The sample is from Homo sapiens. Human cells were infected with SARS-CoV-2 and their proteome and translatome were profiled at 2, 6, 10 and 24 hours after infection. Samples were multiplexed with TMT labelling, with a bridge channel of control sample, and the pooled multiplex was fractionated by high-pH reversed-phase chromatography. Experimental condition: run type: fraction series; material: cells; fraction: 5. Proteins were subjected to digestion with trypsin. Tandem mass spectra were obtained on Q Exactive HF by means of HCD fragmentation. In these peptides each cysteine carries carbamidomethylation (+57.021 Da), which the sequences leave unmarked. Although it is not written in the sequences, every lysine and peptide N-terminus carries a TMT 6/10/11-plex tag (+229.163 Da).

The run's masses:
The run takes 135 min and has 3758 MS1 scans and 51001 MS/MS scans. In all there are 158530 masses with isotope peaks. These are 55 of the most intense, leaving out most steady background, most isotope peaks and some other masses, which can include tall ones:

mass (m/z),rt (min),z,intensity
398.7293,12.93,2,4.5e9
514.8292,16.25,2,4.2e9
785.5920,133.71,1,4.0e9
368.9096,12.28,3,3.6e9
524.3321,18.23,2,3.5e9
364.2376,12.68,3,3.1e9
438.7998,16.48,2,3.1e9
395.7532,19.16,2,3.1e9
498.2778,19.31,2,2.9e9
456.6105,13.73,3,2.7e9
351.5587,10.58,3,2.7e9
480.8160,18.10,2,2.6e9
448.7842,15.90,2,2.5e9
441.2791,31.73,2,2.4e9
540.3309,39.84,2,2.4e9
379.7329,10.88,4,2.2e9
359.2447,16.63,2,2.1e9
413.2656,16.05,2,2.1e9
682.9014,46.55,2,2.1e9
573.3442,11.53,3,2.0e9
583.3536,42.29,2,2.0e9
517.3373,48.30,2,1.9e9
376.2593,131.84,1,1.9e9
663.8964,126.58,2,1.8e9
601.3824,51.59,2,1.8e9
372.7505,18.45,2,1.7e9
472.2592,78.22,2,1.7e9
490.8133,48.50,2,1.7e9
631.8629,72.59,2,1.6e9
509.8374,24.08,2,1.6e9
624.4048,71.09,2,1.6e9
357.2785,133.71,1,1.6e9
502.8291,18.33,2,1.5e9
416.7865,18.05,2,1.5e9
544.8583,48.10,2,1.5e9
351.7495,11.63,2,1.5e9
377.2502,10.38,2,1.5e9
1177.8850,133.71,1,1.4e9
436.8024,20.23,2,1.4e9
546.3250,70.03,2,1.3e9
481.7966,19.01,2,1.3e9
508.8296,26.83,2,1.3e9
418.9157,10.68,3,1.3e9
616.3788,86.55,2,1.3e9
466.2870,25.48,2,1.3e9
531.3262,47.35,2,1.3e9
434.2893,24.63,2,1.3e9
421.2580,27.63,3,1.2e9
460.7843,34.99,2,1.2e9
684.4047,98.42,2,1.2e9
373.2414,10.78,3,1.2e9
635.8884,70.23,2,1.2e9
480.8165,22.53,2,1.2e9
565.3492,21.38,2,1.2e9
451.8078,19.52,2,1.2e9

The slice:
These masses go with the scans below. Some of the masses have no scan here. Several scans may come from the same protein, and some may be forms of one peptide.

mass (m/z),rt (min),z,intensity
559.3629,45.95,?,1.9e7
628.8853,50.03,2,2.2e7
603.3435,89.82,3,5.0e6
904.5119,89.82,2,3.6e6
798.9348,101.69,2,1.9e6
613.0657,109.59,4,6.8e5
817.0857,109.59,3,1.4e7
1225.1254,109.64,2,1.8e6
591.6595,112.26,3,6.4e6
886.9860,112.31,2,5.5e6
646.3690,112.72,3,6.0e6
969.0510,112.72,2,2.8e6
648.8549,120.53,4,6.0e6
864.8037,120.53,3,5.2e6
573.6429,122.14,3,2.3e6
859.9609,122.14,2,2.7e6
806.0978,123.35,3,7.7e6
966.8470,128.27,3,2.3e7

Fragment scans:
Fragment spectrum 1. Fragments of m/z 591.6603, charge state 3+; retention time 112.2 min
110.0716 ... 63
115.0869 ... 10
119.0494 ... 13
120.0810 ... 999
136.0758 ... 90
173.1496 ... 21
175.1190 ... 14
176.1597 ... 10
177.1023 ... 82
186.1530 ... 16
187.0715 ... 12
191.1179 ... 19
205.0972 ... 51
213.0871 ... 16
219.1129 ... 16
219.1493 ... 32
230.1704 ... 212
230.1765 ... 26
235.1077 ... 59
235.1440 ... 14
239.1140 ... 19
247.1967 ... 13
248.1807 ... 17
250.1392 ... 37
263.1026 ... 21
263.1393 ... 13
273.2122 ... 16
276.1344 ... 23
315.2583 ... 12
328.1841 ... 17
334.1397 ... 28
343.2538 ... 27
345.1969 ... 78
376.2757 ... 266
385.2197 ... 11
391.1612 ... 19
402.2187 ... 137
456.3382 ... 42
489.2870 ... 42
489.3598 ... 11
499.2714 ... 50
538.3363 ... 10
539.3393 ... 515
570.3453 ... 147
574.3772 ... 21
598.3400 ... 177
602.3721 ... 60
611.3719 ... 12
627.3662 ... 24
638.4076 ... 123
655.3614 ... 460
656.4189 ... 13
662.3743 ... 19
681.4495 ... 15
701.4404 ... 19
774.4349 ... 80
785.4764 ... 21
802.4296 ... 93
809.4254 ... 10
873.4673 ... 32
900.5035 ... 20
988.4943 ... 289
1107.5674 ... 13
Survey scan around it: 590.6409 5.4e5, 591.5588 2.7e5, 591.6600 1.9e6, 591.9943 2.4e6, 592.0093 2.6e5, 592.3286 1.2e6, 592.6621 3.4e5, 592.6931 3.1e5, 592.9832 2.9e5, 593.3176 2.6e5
Peptide matches:
1. DGPVGFADFVYK, probability 99%
Assigned peaks:
120.0810 → imm(F)
136.0758 → imm(Y)
177.1023 → int. GF-CO
187.0715 → int. AD
191.1179 → int. FA-CO
205.0972 → int. GF
219.1129 → int. FA
230.1704 → whole tag
235.1077 → int. DF-CO
235.1440 → int. VY-CO
263.1026 → int. DF
263.1393 → int. VY
276.1344 → int. GFA
334.1397 → int. FAD
345.1969 → b1
376.2757 → y1
391.1612 → int. GFAD
402.2187 → b2
499.2714 → b3
539.3393 → y2
570.3453 → a4
598.3400 → b4
627.3662 → a5
638.4076 → y3
655.3614 → b5
774.4349 → a6
785.4764 → y4
802.4296 → b6
873.4673 → b7
900.5035 → y5
988.4943 → b8

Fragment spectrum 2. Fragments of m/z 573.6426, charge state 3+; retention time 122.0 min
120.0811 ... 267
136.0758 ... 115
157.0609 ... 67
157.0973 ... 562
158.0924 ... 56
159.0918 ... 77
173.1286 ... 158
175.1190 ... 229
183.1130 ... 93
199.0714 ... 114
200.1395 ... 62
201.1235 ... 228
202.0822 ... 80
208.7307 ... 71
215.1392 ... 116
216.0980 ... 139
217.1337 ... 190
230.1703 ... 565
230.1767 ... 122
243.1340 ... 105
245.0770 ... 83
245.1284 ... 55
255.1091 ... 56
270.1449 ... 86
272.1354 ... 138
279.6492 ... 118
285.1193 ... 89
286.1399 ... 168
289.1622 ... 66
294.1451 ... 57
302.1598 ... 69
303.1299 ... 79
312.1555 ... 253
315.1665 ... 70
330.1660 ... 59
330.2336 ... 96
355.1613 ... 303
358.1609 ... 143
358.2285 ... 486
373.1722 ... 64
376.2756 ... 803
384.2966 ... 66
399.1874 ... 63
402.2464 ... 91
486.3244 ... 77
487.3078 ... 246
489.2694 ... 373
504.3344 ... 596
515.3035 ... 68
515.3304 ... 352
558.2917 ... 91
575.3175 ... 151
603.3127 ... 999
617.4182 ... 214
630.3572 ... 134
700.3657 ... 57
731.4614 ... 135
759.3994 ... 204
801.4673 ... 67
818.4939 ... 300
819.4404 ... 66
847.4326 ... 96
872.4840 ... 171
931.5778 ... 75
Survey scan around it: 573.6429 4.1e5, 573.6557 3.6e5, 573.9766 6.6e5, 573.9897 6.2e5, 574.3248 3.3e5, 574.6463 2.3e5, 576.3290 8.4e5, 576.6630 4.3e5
Peptide matches:
1. QMNPFIEDILNR, probability 99%
Assigned peaks:
120.0811 → imm(F)
158.0924 → y1-NH3
175.1190 → y1
230.1703 → whole tag
272.1354 → y2-NH3
289.1622 → y2
330.2336 → a1
358.1609 → int. IED
358.2285 → b1
402.2464 → y3
489.2694 → b2
515.3304 → y4
575.3175 → a3
603.3127 → b3
630.3572 → y5
700.3657 → b4
759.3994 → y6
819.4404 → a5
847.4326 → b5
872.4840 → y7

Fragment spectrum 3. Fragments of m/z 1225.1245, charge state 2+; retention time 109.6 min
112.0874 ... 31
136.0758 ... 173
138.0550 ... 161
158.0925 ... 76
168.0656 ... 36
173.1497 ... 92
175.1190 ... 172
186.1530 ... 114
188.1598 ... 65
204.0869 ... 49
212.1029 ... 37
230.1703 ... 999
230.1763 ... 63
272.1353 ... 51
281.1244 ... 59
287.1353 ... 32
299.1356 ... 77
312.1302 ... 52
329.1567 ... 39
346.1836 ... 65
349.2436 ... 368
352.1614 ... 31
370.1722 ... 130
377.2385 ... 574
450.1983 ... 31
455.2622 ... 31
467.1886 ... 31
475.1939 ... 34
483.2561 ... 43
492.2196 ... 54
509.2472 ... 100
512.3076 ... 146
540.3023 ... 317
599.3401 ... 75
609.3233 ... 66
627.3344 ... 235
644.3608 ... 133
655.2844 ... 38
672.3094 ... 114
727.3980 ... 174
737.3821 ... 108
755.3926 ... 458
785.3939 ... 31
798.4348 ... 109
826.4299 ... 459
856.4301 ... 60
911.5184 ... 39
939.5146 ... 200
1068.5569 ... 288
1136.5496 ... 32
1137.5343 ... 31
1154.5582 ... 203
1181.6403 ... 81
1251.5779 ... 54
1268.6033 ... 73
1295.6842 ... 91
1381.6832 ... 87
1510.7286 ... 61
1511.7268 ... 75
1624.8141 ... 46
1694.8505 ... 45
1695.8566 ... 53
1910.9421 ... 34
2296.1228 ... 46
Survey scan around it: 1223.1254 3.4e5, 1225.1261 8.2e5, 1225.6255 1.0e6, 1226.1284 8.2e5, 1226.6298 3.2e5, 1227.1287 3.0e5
Peptide matches:
1. FYSQAIELNPSNAIYYGNR, probability 99%
Assigned peaks:
112.0874 → imm(R-NH3)
136.0758 → imm(Y)
158.0925 → y1-NH3
175.1190 → y1
212.1029 → int. NP
230.1703 → whole tag
272.1353 → y2-NH3
281.1244 → int. NPS-H2O
287.1353 → int. SQA
299.1356 → int. NPS
329.1567 → y3-NH3
346.1836 → y3
349.2436 → a1
370.1722 → int. PSNA
377.2385 → b1
450.1983 → int. YSQA
483.2561 → int. PSNAI
492.2196 → y4-NH3
509.2472 → y4
512.3076 → a2
540.3023 → b2
599.3401 → a3
609.3233 → b3-H2O
627.3344 → b3
655.2844 → y5-NH3
672.3094 → y5
727.3980 → a4
737.3821 → b4-H2O
755.3926 → b4
785.3939 → y6
798.4348 → a5
826.4299 → b5
856.4301 → y7
911.5184 → a6
939.5146 → b6
1068.5569 → b7
1136.5496 → y10-H2O
1137.5343 → y10-NH3
1154.5582 → y10
1181.6403 → b8
1251.5779 → y11-NH3
1268.6033 → y11
1295.6842 → b9
1381.6832 → y12
1510.7286 → y13
1511.7268 → y13 M+1
1694.8505 → y15
1695.8566 → y15 M+1

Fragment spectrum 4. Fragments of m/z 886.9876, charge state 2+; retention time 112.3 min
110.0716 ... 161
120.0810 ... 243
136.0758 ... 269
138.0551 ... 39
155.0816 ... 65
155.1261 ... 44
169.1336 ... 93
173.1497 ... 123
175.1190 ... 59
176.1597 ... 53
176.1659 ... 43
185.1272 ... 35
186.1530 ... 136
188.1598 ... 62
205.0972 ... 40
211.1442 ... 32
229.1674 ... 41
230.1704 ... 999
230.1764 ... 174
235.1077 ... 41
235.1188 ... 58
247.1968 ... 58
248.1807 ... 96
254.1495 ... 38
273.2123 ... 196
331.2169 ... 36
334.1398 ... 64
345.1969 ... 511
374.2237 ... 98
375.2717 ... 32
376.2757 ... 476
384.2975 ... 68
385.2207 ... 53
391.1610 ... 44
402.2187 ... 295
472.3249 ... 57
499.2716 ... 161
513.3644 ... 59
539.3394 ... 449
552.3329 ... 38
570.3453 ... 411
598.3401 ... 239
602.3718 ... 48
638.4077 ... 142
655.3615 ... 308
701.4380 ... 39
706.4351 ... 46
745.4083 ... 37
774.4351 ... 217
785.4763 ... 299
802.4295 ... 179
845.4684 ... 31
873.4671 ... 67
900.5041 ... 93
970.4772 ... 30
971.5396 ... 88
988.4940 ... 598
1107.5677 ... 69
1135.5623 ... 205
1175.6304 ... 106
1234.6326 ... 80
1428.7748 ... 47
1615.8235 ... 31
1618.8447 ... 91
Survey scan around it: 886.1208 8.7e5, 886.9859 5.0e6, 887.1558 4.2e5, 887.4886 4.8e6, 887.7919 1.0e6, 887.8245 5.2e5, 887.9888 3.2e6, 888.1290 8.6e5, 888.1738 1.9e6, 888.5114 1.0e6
Same neutral mass as scan 1, at another charge and at about the same time. Recurring here: scan 1's b6, b7, b8, y1, y2, y3, y4 and y5.
Peptide matches:
1. DGPVGFADFVYK, probability 99%
Assigned peaks:
120.0810 → imm(F)
136.0758 → imm(Y)
155.0816 → int. GP
205.0972 → int. GF
230.1704 → whole tag
254.1495 → int. GPV
334.1398 → int. FAD
345.1969 → b1
374.2237 → a2
376.2757 → y1
391.1610 → int. GFAD
402.2187 → b2
499.2716 → b3
539.3394 → y2
570.3453 → a4
598.3401 → b4
638.4077 → y3
655.3615 → b5
774.4351 → a6
785.4763 → y4
802.4295 → b6
845.4684 → a7
873.4671 → b7
900.5041 → y5
970.4772 → b8-H2O
971.5396 → y6
988.4940 → b8
1107.5677 → a9
1135.5623 → b9
1175.6304 → y8
1234.6326 → b10
1428.7748 → y11

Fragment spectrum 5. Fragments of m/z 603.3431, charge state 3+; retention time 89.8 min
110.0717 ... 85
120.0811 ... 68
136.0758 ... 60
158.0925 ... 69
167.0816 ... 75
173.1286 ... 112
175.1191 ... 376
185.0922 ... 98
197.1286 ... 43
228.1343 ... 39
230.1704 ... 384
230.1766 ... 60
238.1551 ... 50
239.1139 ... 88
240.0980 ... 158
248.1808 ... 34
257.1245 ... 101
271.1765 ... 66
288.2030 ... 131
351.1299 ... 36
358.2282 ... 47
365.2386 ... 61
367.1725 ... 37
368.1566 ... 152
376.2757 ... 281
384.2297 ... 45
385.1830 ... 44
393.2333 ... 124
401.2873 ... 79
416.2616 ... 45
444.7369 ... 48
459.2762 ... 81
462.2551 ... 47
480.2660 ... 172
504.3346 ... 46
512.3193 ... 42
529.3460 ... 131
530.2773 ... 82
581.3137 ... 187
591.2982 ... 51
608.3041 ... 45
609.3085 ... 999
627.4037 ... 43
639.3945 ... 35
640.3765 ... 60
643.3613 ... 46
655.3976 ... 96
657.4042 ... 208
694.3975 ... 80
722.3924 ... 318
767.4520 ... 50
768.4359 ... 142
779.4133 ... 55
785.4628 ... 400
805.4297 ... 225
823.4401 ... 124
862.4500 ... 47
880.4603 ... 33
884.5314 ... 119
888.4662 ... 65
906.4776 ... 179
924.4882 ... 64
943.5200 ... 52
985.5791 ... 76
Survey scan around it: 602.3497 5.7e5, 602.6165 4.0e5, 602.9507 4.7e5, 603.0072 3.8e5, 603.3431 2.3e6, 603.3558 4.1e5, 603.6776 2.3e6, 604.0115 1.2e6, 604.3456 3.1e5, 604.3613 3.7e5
Peptide matches:
1. YSELTTVQQQLIR, probability 99%
Assigned peaks:
136.0758 → imm(Y)
158.0925 → y1-NH3
175.1191 → y1
228.1343 → int. VQ
230.1704 → whole tag
257.1245 → int. QQ
271.1765 → y2-NH3
288.2030 → y2
365.2386 → a1
385.1830 → int. QQQ
393.2333 → b1
401.2873 → y3
462.2551 → b2-H2O
480.2660 → b2
512.3193 → y4-NH3
529.3460 → y4
581.3137 → a3
591.2982 → b3-H2O
609.3085 → b3
640.3765 → y5-NH3
657.4042 → y5
694.3975 → a4
722.3924 → b4
768.4359 → y6-NH3
785.4628 → y6
805.4297 → b5-H2O
823.4401 → b5
884.5314 → y7
906.4776 → b6-H2O
924.4882 → b6
985.5791 → y8

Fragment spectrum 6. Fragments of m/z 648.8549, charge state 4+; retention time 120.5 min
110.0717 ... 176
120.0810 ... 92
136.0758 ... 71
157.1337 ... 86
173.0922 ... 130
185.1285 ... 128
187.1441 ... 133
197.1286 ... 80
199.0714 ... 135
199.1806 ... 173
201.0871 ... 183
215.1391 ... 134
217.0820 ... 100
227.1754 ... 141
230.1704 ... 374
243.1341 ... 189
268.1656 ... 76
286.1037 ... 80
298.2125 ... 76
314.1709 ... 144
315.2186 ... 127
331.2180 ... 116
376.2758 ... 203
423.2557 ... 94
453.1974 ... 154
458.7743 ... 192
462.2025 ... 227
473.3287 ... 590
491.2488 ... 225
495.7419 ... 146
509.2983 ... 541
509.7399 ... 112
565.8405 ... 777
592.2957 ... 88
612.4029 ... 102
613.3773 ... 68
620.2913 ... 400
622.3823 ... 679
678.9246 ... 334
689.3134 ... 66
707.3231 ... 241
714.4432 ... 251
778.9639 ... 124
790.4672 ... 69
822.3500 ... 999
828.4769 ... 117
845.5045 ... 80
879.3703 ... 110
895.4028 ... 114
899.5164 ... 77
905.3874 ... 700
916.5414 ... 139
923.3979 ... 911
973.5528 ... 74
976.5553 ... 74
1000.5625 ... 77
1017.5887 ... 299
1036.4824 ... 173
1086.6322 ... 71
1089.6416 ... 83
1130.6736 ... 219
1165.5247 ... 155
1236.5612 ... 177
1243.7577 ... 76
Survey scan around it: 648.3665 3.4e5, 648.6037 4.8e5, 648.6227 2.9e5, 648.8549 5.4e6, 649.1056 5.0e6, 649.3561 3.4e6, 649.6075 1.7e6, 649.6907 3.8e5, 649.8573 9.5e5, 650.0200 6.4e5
Peptide matches:
1. TCESDTLEALLLTASERPK, probability 99%
Assigned peaks:
157.1337 → int. AL-CO
173.0922 → int. TA
185.1285 → int. AL
187.1441 → int. TL-CO
197.1286 → int. TL-H2O
199.0714 → int. ES-H2O
199.1806 → int. LL-CO
201.0871 → int. EA
215.1391 → int. TL
217.0820 → int. ES
227.1754 → int. LL
230.1704 → whole tag
243.1341 → int. LE
298.2125 → int. ALL
314.1709 → int. LEA
315.2186 → y3 2+
331.2180 → b1
376.2758 → y1
423.2557 → y5 2+
458.7743 → y6 2+
473.3287 → y2
491.2488 → b2
509.2983 → y7 2+
565.8405 → y8 2+
592.2957 → a3
612.4029 → y3-NH3
613.3773 → y9-H2O 2+
620.2913 → b3
622.3823 → y9 2+
678.9246 → y10 2+
689.3134 → b4-H2O
707.3231 → b4
714.4432 → y11 2+
778.9639 → y12 2+
822.3500 → b5
828.4769 → y5-NH3
845.5045 → y5
895.4028 → a6
899.5164 → y6-NH3
905.3874 → b6-H2O
916.5414 → y6
923.3979 → b6
1000.5625 → y7-NH3
1017.5887 → y7
1036.4824 → b7
1130.6736 → y8
1165.5247 → b8
1236.5612 → b9
1243.7577 → y9

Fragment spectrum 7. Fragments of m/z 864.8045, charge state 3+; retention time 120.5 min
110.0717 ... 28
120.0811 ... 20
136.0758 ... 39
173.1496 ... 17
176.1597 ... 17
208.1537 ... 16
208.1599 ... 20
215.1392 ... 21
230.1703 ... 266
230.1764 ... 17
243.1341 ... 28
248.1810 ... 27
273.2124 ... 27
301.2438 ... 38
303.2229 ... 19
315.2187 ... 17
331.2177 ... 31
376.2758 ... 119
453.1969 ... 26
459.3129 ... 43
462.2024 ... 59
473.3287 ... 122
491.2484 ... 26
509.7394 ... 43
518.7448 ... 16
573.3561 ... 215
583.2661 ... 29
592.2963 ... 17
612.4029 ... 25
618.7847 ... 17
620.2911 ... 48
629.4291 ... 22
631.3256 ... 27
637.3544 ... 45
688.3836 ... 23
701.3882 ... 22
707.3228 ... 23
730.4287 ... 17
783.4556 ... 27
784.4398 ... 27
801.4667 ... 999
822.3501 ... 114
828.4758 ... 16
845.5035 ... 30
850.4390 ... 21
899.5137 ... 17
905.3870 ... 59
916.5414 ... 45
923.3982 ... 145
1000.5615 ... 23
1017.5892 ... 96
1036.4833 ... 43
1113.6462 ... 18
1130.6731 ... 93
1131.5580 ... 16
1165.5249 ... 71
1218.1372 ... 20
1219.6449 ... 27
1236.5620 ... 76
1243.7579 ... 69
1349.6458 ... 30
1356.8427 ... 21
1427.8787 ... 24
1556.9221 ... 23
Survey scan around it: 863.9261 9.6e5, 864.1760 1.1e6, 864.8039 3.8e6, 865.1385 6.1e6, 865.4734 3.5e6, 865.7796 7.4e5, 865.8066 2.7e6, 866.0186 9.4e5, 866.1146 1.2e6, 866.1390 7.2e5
The same neutral mass as scan 6, at another charge and at about the same time. The peaks in common include scan 6's y1, y2, y3 2+, y5, y6, y7, y8 and y9.
Peptide matches:
1. TCESDTLEALLLTASERPK, probability 99%
Assigned peaks:
230.1703 → whole tag
303.2229 → a1
315.2187 → y3 2+
331.2177 → b1
376.2758 → y1
473.3287 → y2
491.2484 → b2
592.2963 → a3
612.4029 → y3-NH3
620.2911 → b3
629.4291 → y3
701.3882 → y17 3+
707.3228 → b4
822.3501 → b5
828.4758 → y5-NH3
845.5035 → y5
899.5137 → y6-NH3
905.3870 → b6-H2O
916.5414 → y6
923.3982 → b6
1000.5615 → y7-NH3
1017.5892 → y7
1036.4833 → b7
1113.6462 → y8-NH3
1130.6731 → y8
1165.5249 → b8
1236.5620 → b9
1243.7579 → y9
1349.6458 → b10
1356.8427 → y10
1427.8787 → y11
1556.9221 → y12

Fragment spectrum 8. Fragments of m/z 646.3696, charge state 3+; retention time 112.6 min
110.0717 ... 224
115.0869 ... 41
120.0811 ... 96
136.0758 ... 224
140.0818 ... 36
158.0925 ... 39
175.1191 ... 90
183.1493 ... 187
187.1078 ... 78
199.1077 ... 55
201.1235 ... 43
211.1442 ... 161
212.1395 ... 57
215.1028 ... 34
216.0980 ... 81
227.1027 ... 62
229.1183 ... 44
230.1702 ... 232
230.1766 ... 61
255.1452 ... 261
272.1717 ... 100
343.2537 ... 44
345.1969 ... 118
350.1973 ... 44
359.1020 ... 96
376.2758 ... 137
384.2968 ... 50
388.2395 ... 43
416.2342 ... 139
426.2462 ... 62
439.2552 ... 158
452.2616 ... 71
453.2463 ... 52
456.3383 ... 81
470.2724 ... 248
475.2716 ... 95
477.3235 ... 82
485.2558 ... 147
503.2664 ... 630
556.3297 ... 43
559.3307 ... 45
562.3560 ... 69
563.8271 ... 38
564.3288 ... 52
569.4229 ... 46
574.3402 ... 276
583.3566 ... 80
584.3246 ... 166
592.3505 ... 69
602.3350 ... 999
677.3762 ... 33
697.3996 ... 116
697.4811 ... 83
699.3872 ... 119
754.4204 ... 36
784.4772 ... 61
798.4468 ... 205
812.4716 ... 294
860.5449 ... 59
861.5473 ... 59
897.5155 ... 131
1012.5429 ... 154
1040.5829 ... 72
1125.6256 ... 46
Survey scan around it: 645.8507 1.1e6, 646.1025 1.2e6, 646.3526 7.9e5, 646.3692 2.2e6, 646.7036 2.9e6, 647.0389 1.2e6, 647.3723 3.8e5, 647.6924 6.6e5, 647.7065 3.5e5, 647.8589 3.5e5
Peptide matches:
1. DASVPLIDVTNLPTPR, probability 99%
Assigned peaks:
158.0925 → y1-NH3
175.1191 → y1
183.1493 → int. PL-CO
187.1078 → int. SV
199.1077 → int. PT
201.1235 → int. VT
211.1442 → int. PL
215.1028 → int. DV
216.0980 → int. TN
229.1183 → int. ID
230.1702 → whole tag
255.1452 → y2-NH3
272.1717 → y2
345.1969 → b1
388.2395 → a2
416.2342 → b2
439.2552 → int. PLID
452.2616 → y4-H2O
453.2463 → y4-NH3
470.2724 → y4
475.2716 → a3
485.2558 → b3-H2O
503.2664 → b3
574.3402 → a4
583.3566 → y5
584.3246 → b4-H2O
602.3350 → b4
697.3996 → y6
699.3872 → b5
784.4772 → a6
798.4468 → y7
812.4716 → b6
897.5155 → y8
1012.5429 → y9
1040.5829 → b8
1125.6256 → y10

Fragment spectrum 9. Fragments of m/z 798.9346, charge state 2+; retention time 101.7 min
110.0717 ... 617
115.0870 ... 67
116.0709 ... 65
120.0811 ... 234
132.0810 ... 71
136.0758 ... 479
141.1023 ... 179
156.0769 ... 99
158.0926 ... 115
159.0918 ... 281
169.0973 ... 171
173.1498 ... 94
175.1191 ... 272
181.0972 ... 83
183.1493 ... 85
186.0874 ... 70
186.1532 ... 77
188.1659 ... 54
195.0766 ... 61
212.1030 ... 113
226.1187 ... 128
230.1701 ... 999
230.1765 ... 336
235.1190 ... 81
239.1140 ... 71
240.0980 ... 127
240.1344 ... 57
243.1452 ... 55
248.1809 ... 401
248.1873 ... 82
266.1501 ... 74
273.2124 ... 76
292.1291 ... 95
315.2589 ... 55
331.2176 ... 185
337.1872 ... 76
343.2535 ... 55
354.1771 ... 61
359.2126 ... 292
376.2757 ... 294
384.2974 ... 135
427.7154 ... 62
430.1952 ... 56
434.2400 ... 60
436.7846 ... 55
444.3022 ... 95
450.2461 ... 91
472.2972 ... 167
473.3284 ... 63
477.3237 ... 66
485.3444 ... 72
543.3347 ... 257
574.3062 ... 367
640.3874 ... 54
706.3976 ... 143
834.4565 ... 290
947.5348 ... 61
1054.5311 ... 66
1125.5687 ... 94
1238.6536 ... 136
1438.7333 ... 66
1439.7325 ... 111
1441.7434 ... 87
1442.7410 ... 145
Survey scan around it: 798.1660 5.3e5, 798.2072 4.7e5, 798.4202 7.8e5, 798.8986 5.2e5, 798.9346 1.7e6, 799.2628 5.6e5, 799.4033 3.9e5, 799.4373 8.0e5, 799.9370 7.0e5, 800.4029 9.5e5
Peptide matches:
1. ELAYQIAEQFR, probability 99%
Assigned peaks:
120.0811 → imm(F)
136.0758 → imm(Y)
158.0926 → y1-NH3
175.1191 → y1
230.1701 → whole tag
331.2176 → a1
359.2126 → b1
444.3022 → a2
450.2461 → y3
472.2972 → b2
543.3347 → b3
706.3976 → b4
834.4565 → b5
947.5348 → b6
1054.5311 → y8
1125.5687 → y9
1238.6536 → y10

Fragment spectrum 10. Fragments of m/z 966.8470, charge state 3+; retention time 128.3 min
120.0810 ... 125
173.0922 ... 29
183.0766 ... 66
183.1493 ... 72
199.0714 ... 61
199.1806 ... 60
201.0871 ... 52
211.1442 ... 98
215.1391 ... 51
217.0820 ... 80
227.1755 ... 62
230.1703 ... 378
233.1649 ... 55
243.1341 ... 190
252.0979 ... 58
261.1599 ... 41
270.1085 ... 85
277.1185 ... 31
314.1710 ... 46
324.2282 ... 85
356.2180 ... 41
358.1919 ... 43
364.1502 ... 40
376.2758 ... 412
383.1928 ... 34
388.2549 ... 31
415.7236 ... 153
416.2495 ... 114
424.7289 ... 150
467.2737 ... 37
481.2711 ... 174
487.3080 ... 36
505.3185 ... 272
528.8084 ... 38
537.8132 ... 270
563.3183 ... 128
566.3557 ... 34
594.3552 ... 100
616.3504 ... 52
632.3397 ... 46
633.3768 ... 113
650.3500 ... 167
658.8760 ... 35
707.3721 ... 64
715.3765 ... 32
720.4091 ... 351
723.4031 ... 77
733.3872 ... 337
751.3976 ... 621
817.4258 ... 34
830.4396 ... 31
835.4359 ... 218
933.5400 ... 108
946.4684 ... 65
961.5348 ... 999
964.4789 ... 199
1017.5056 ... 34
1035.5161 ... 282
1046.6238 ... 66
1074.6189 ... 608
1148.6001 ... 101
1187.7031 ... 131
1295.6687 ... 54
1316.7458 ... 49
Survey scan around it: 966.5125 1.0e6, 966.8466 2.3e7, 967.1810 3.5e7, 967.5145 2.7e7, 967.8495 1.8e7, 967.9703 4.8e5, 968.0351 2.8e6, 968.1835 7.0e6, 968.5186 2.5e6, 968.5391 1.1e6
Peptide matches:
1. WFSTPLLLEASEFLAEDSQEK, probability 99%
Assigned peaks:
120.0810 → imm(F)
173.0922 → int. EA-CO
183.0766 → int. EA-H2O
183.1493 → int. PL-CO
199.0714 → int. SE-H2O
199.1806 → int. LL-CO
201.0871 → int. EA
211.1442 → int. PL
215.1391 → int. LE-CO
217.0820 → int. SE
227.1755 → int. LL
230.1703 → whole tag
233.1649 → int. FL-CO
243.1341 → int. LE
261.1599 → int. FL
277.1185 → int. EF
314.1710 → int. LEA
324.2282 → int. PLL
356.2180 → int. LLE
364.1502 → int. SEF
376.2758 → y1
388.2549 → a1
416.2495 → b1
487.3080 → y2-H2O
505.3185 → y2
563.3183 → b2
566.3557 → int. PLLLE
616.3504 → y3-NH3
632.3397 → b3-H2O
633.3768 → y3
650.3500 → b3
720.4091 → y4
723.4031 → a4
733.3872 → b4-H2O
751.3976 → b4
817.4258 → y5-H2O
830.4396 → b5-H2O
835.4359 → y5
933.5400 → a6
946.4684 → y6-H2O
961.5348 → b6
964.4789 → y6
1017.5056 → y7-H2O
1035.5161 → y7
1046.6238 → a7
1074.6189 → b7
1148.6001 → y8
1187.7031 → b8
1295.6687 → y9
1316.7458 → b9

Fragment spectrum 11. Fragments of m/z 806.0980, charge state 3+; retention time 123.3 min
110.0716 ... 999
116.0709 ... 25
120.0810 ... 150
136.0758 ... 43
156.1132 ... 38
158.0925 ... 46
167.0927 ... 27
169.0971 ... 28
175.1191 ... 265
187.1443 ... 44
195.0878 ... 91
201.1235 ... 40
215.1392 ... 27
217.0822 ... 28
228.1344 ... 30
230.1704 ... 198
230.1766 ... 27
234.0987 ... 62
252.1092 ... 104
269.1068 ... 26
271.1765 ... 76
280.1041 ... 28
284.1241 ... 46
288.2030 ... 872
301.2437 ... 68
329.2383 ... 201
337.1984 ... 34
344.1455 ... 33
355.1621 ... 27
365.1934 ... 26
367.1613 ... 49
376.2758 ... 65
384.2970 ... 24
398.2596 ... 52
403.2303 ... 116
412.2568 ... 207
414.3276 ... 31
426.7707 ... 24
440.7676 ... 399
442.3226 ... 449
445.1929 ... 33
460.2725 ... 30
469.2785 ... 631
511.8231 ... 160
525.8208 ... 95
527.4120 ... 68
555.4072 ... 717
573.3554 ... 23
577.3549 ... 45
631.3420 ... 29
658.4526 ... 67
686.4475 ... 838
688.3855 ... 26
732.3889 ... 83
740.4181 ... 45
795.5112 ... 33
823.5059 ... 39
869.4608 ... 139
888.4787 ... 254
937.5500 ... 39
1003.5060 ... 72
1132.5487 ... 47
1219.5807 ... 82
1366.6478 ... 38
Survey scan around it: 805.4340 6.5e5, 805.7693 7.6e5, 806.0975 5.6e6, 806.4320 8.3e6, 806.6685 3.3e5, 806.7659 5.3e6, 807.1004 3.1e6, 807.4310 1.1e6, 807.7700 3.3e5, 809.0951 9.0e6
Peptide matches:
1. VLIMHGGLFSEDGVTLDDIR, probability 99%
Assigned peaks:
110.0716 → imm(H)
120.0810 → imm(F)
158.0925 → y1-NH3
167.0927 → int. HG-CO
175.1191 → y1
187.1443 → int. TL-CO
195.0878 → int. HG
201.1235 → int. VT
215.1392 → int. TL
217.0822 → int. SE
228.1344 → int. GGL
230.1704 → whole tag
252.1092 → int. HGG
269.1068 → int. MH
271.1765 → y2-NH3
288.2030 → y2
301.2437 → a1
329.2383 → b1
344.1455 → int. LDD
365.1934 → int. HGGL
403.2303 → y3
412.2568 → b5 2+
414.3276 → a2
440.7676 → b6 2+
442.3226 → b2
445.1929 → int. TLDD
460.2725 → b7-H2O 2+
469.2785 → b7 2+
525.8208 → b8 2+
527.4120 → a3
555.4072 → b3
631.3420 → y5
658.4526 → a4
686.4475 → b4
732.3889 → y6
795.5112 → a5
823.5059 → b5
888.4787 → y8
937.5500 → b7
1003.5060 → y9
1132.5487 → y10
1219.5807 → y11
1366.6478 → y12

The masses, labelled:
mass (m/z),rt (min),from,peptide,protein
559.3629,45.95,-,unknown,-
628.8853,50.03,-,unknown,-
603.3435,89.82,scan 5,YSELTTVQQQLIR,XPOT
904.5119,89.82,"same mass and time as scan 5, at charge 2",YSELTTVQQQLIR,XPOT
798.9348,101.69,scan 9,ELAYQIAEQFR,DDX49
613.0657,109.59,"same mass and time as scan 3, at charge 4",FYSQAIELNPSNAIYYGNR,PPP5C
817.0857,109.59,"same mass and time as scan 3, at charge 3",FYSQAIELNPSNAIYYGNR,PPP5C
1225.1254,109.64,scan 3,FYSQAIELNPSNAIYYGNR,PPP5C
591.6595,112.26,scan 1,DGPVGFADFVYK,XPOT
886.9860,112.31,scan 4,DGPVGFADFVYK,XPOT
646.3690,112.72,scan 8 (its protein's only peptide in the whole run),DASVPLIDVTNLPTPR,EXOC4 (rests on one peptide)
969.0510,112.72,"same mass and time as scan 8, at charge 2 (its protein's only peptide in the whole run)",DASVPLIDVTNLPTPR,EXOC4 (rests on one peptide)
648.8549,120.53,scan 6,TCESDTLEALLLTASERPK,UGGT1
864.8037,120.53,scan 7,TCESDTLEALLLTASERPK,UGGT1
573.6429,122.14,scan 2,QMNPFIEDILNR,XPOT
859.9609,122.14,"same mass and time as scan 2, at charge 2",QMNPFIEDILNR,XPOT
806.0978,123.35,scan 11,VLIMHGGLFSEDGVTLDDIR,PPP5C
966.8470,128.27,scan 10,WFSTPLLLEASEFLAEDSQEK,UGGT1

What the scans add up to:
- Scans 1, 2, 4 and 5: 3 peptides of Exportin-T (XPOT, O43592). These scans cover residues 68-80, 558-569 and 860-871 of its 962 residues.
- Scans 3 and 11: 2 peptides of Serine/threonine-protein phosphatase 5 (PPP5C, P53041). These scans cover residues 50-68 and 348-367 of its 499 residues.
- Scans 6, 7 and 10: 2 peptides of UDP-glucose:glycoprotein glucosyltransferase 1 (UGGT1, Q9NYU2). These scans cover residues 55-75 and 158-176 of its 1555 residues.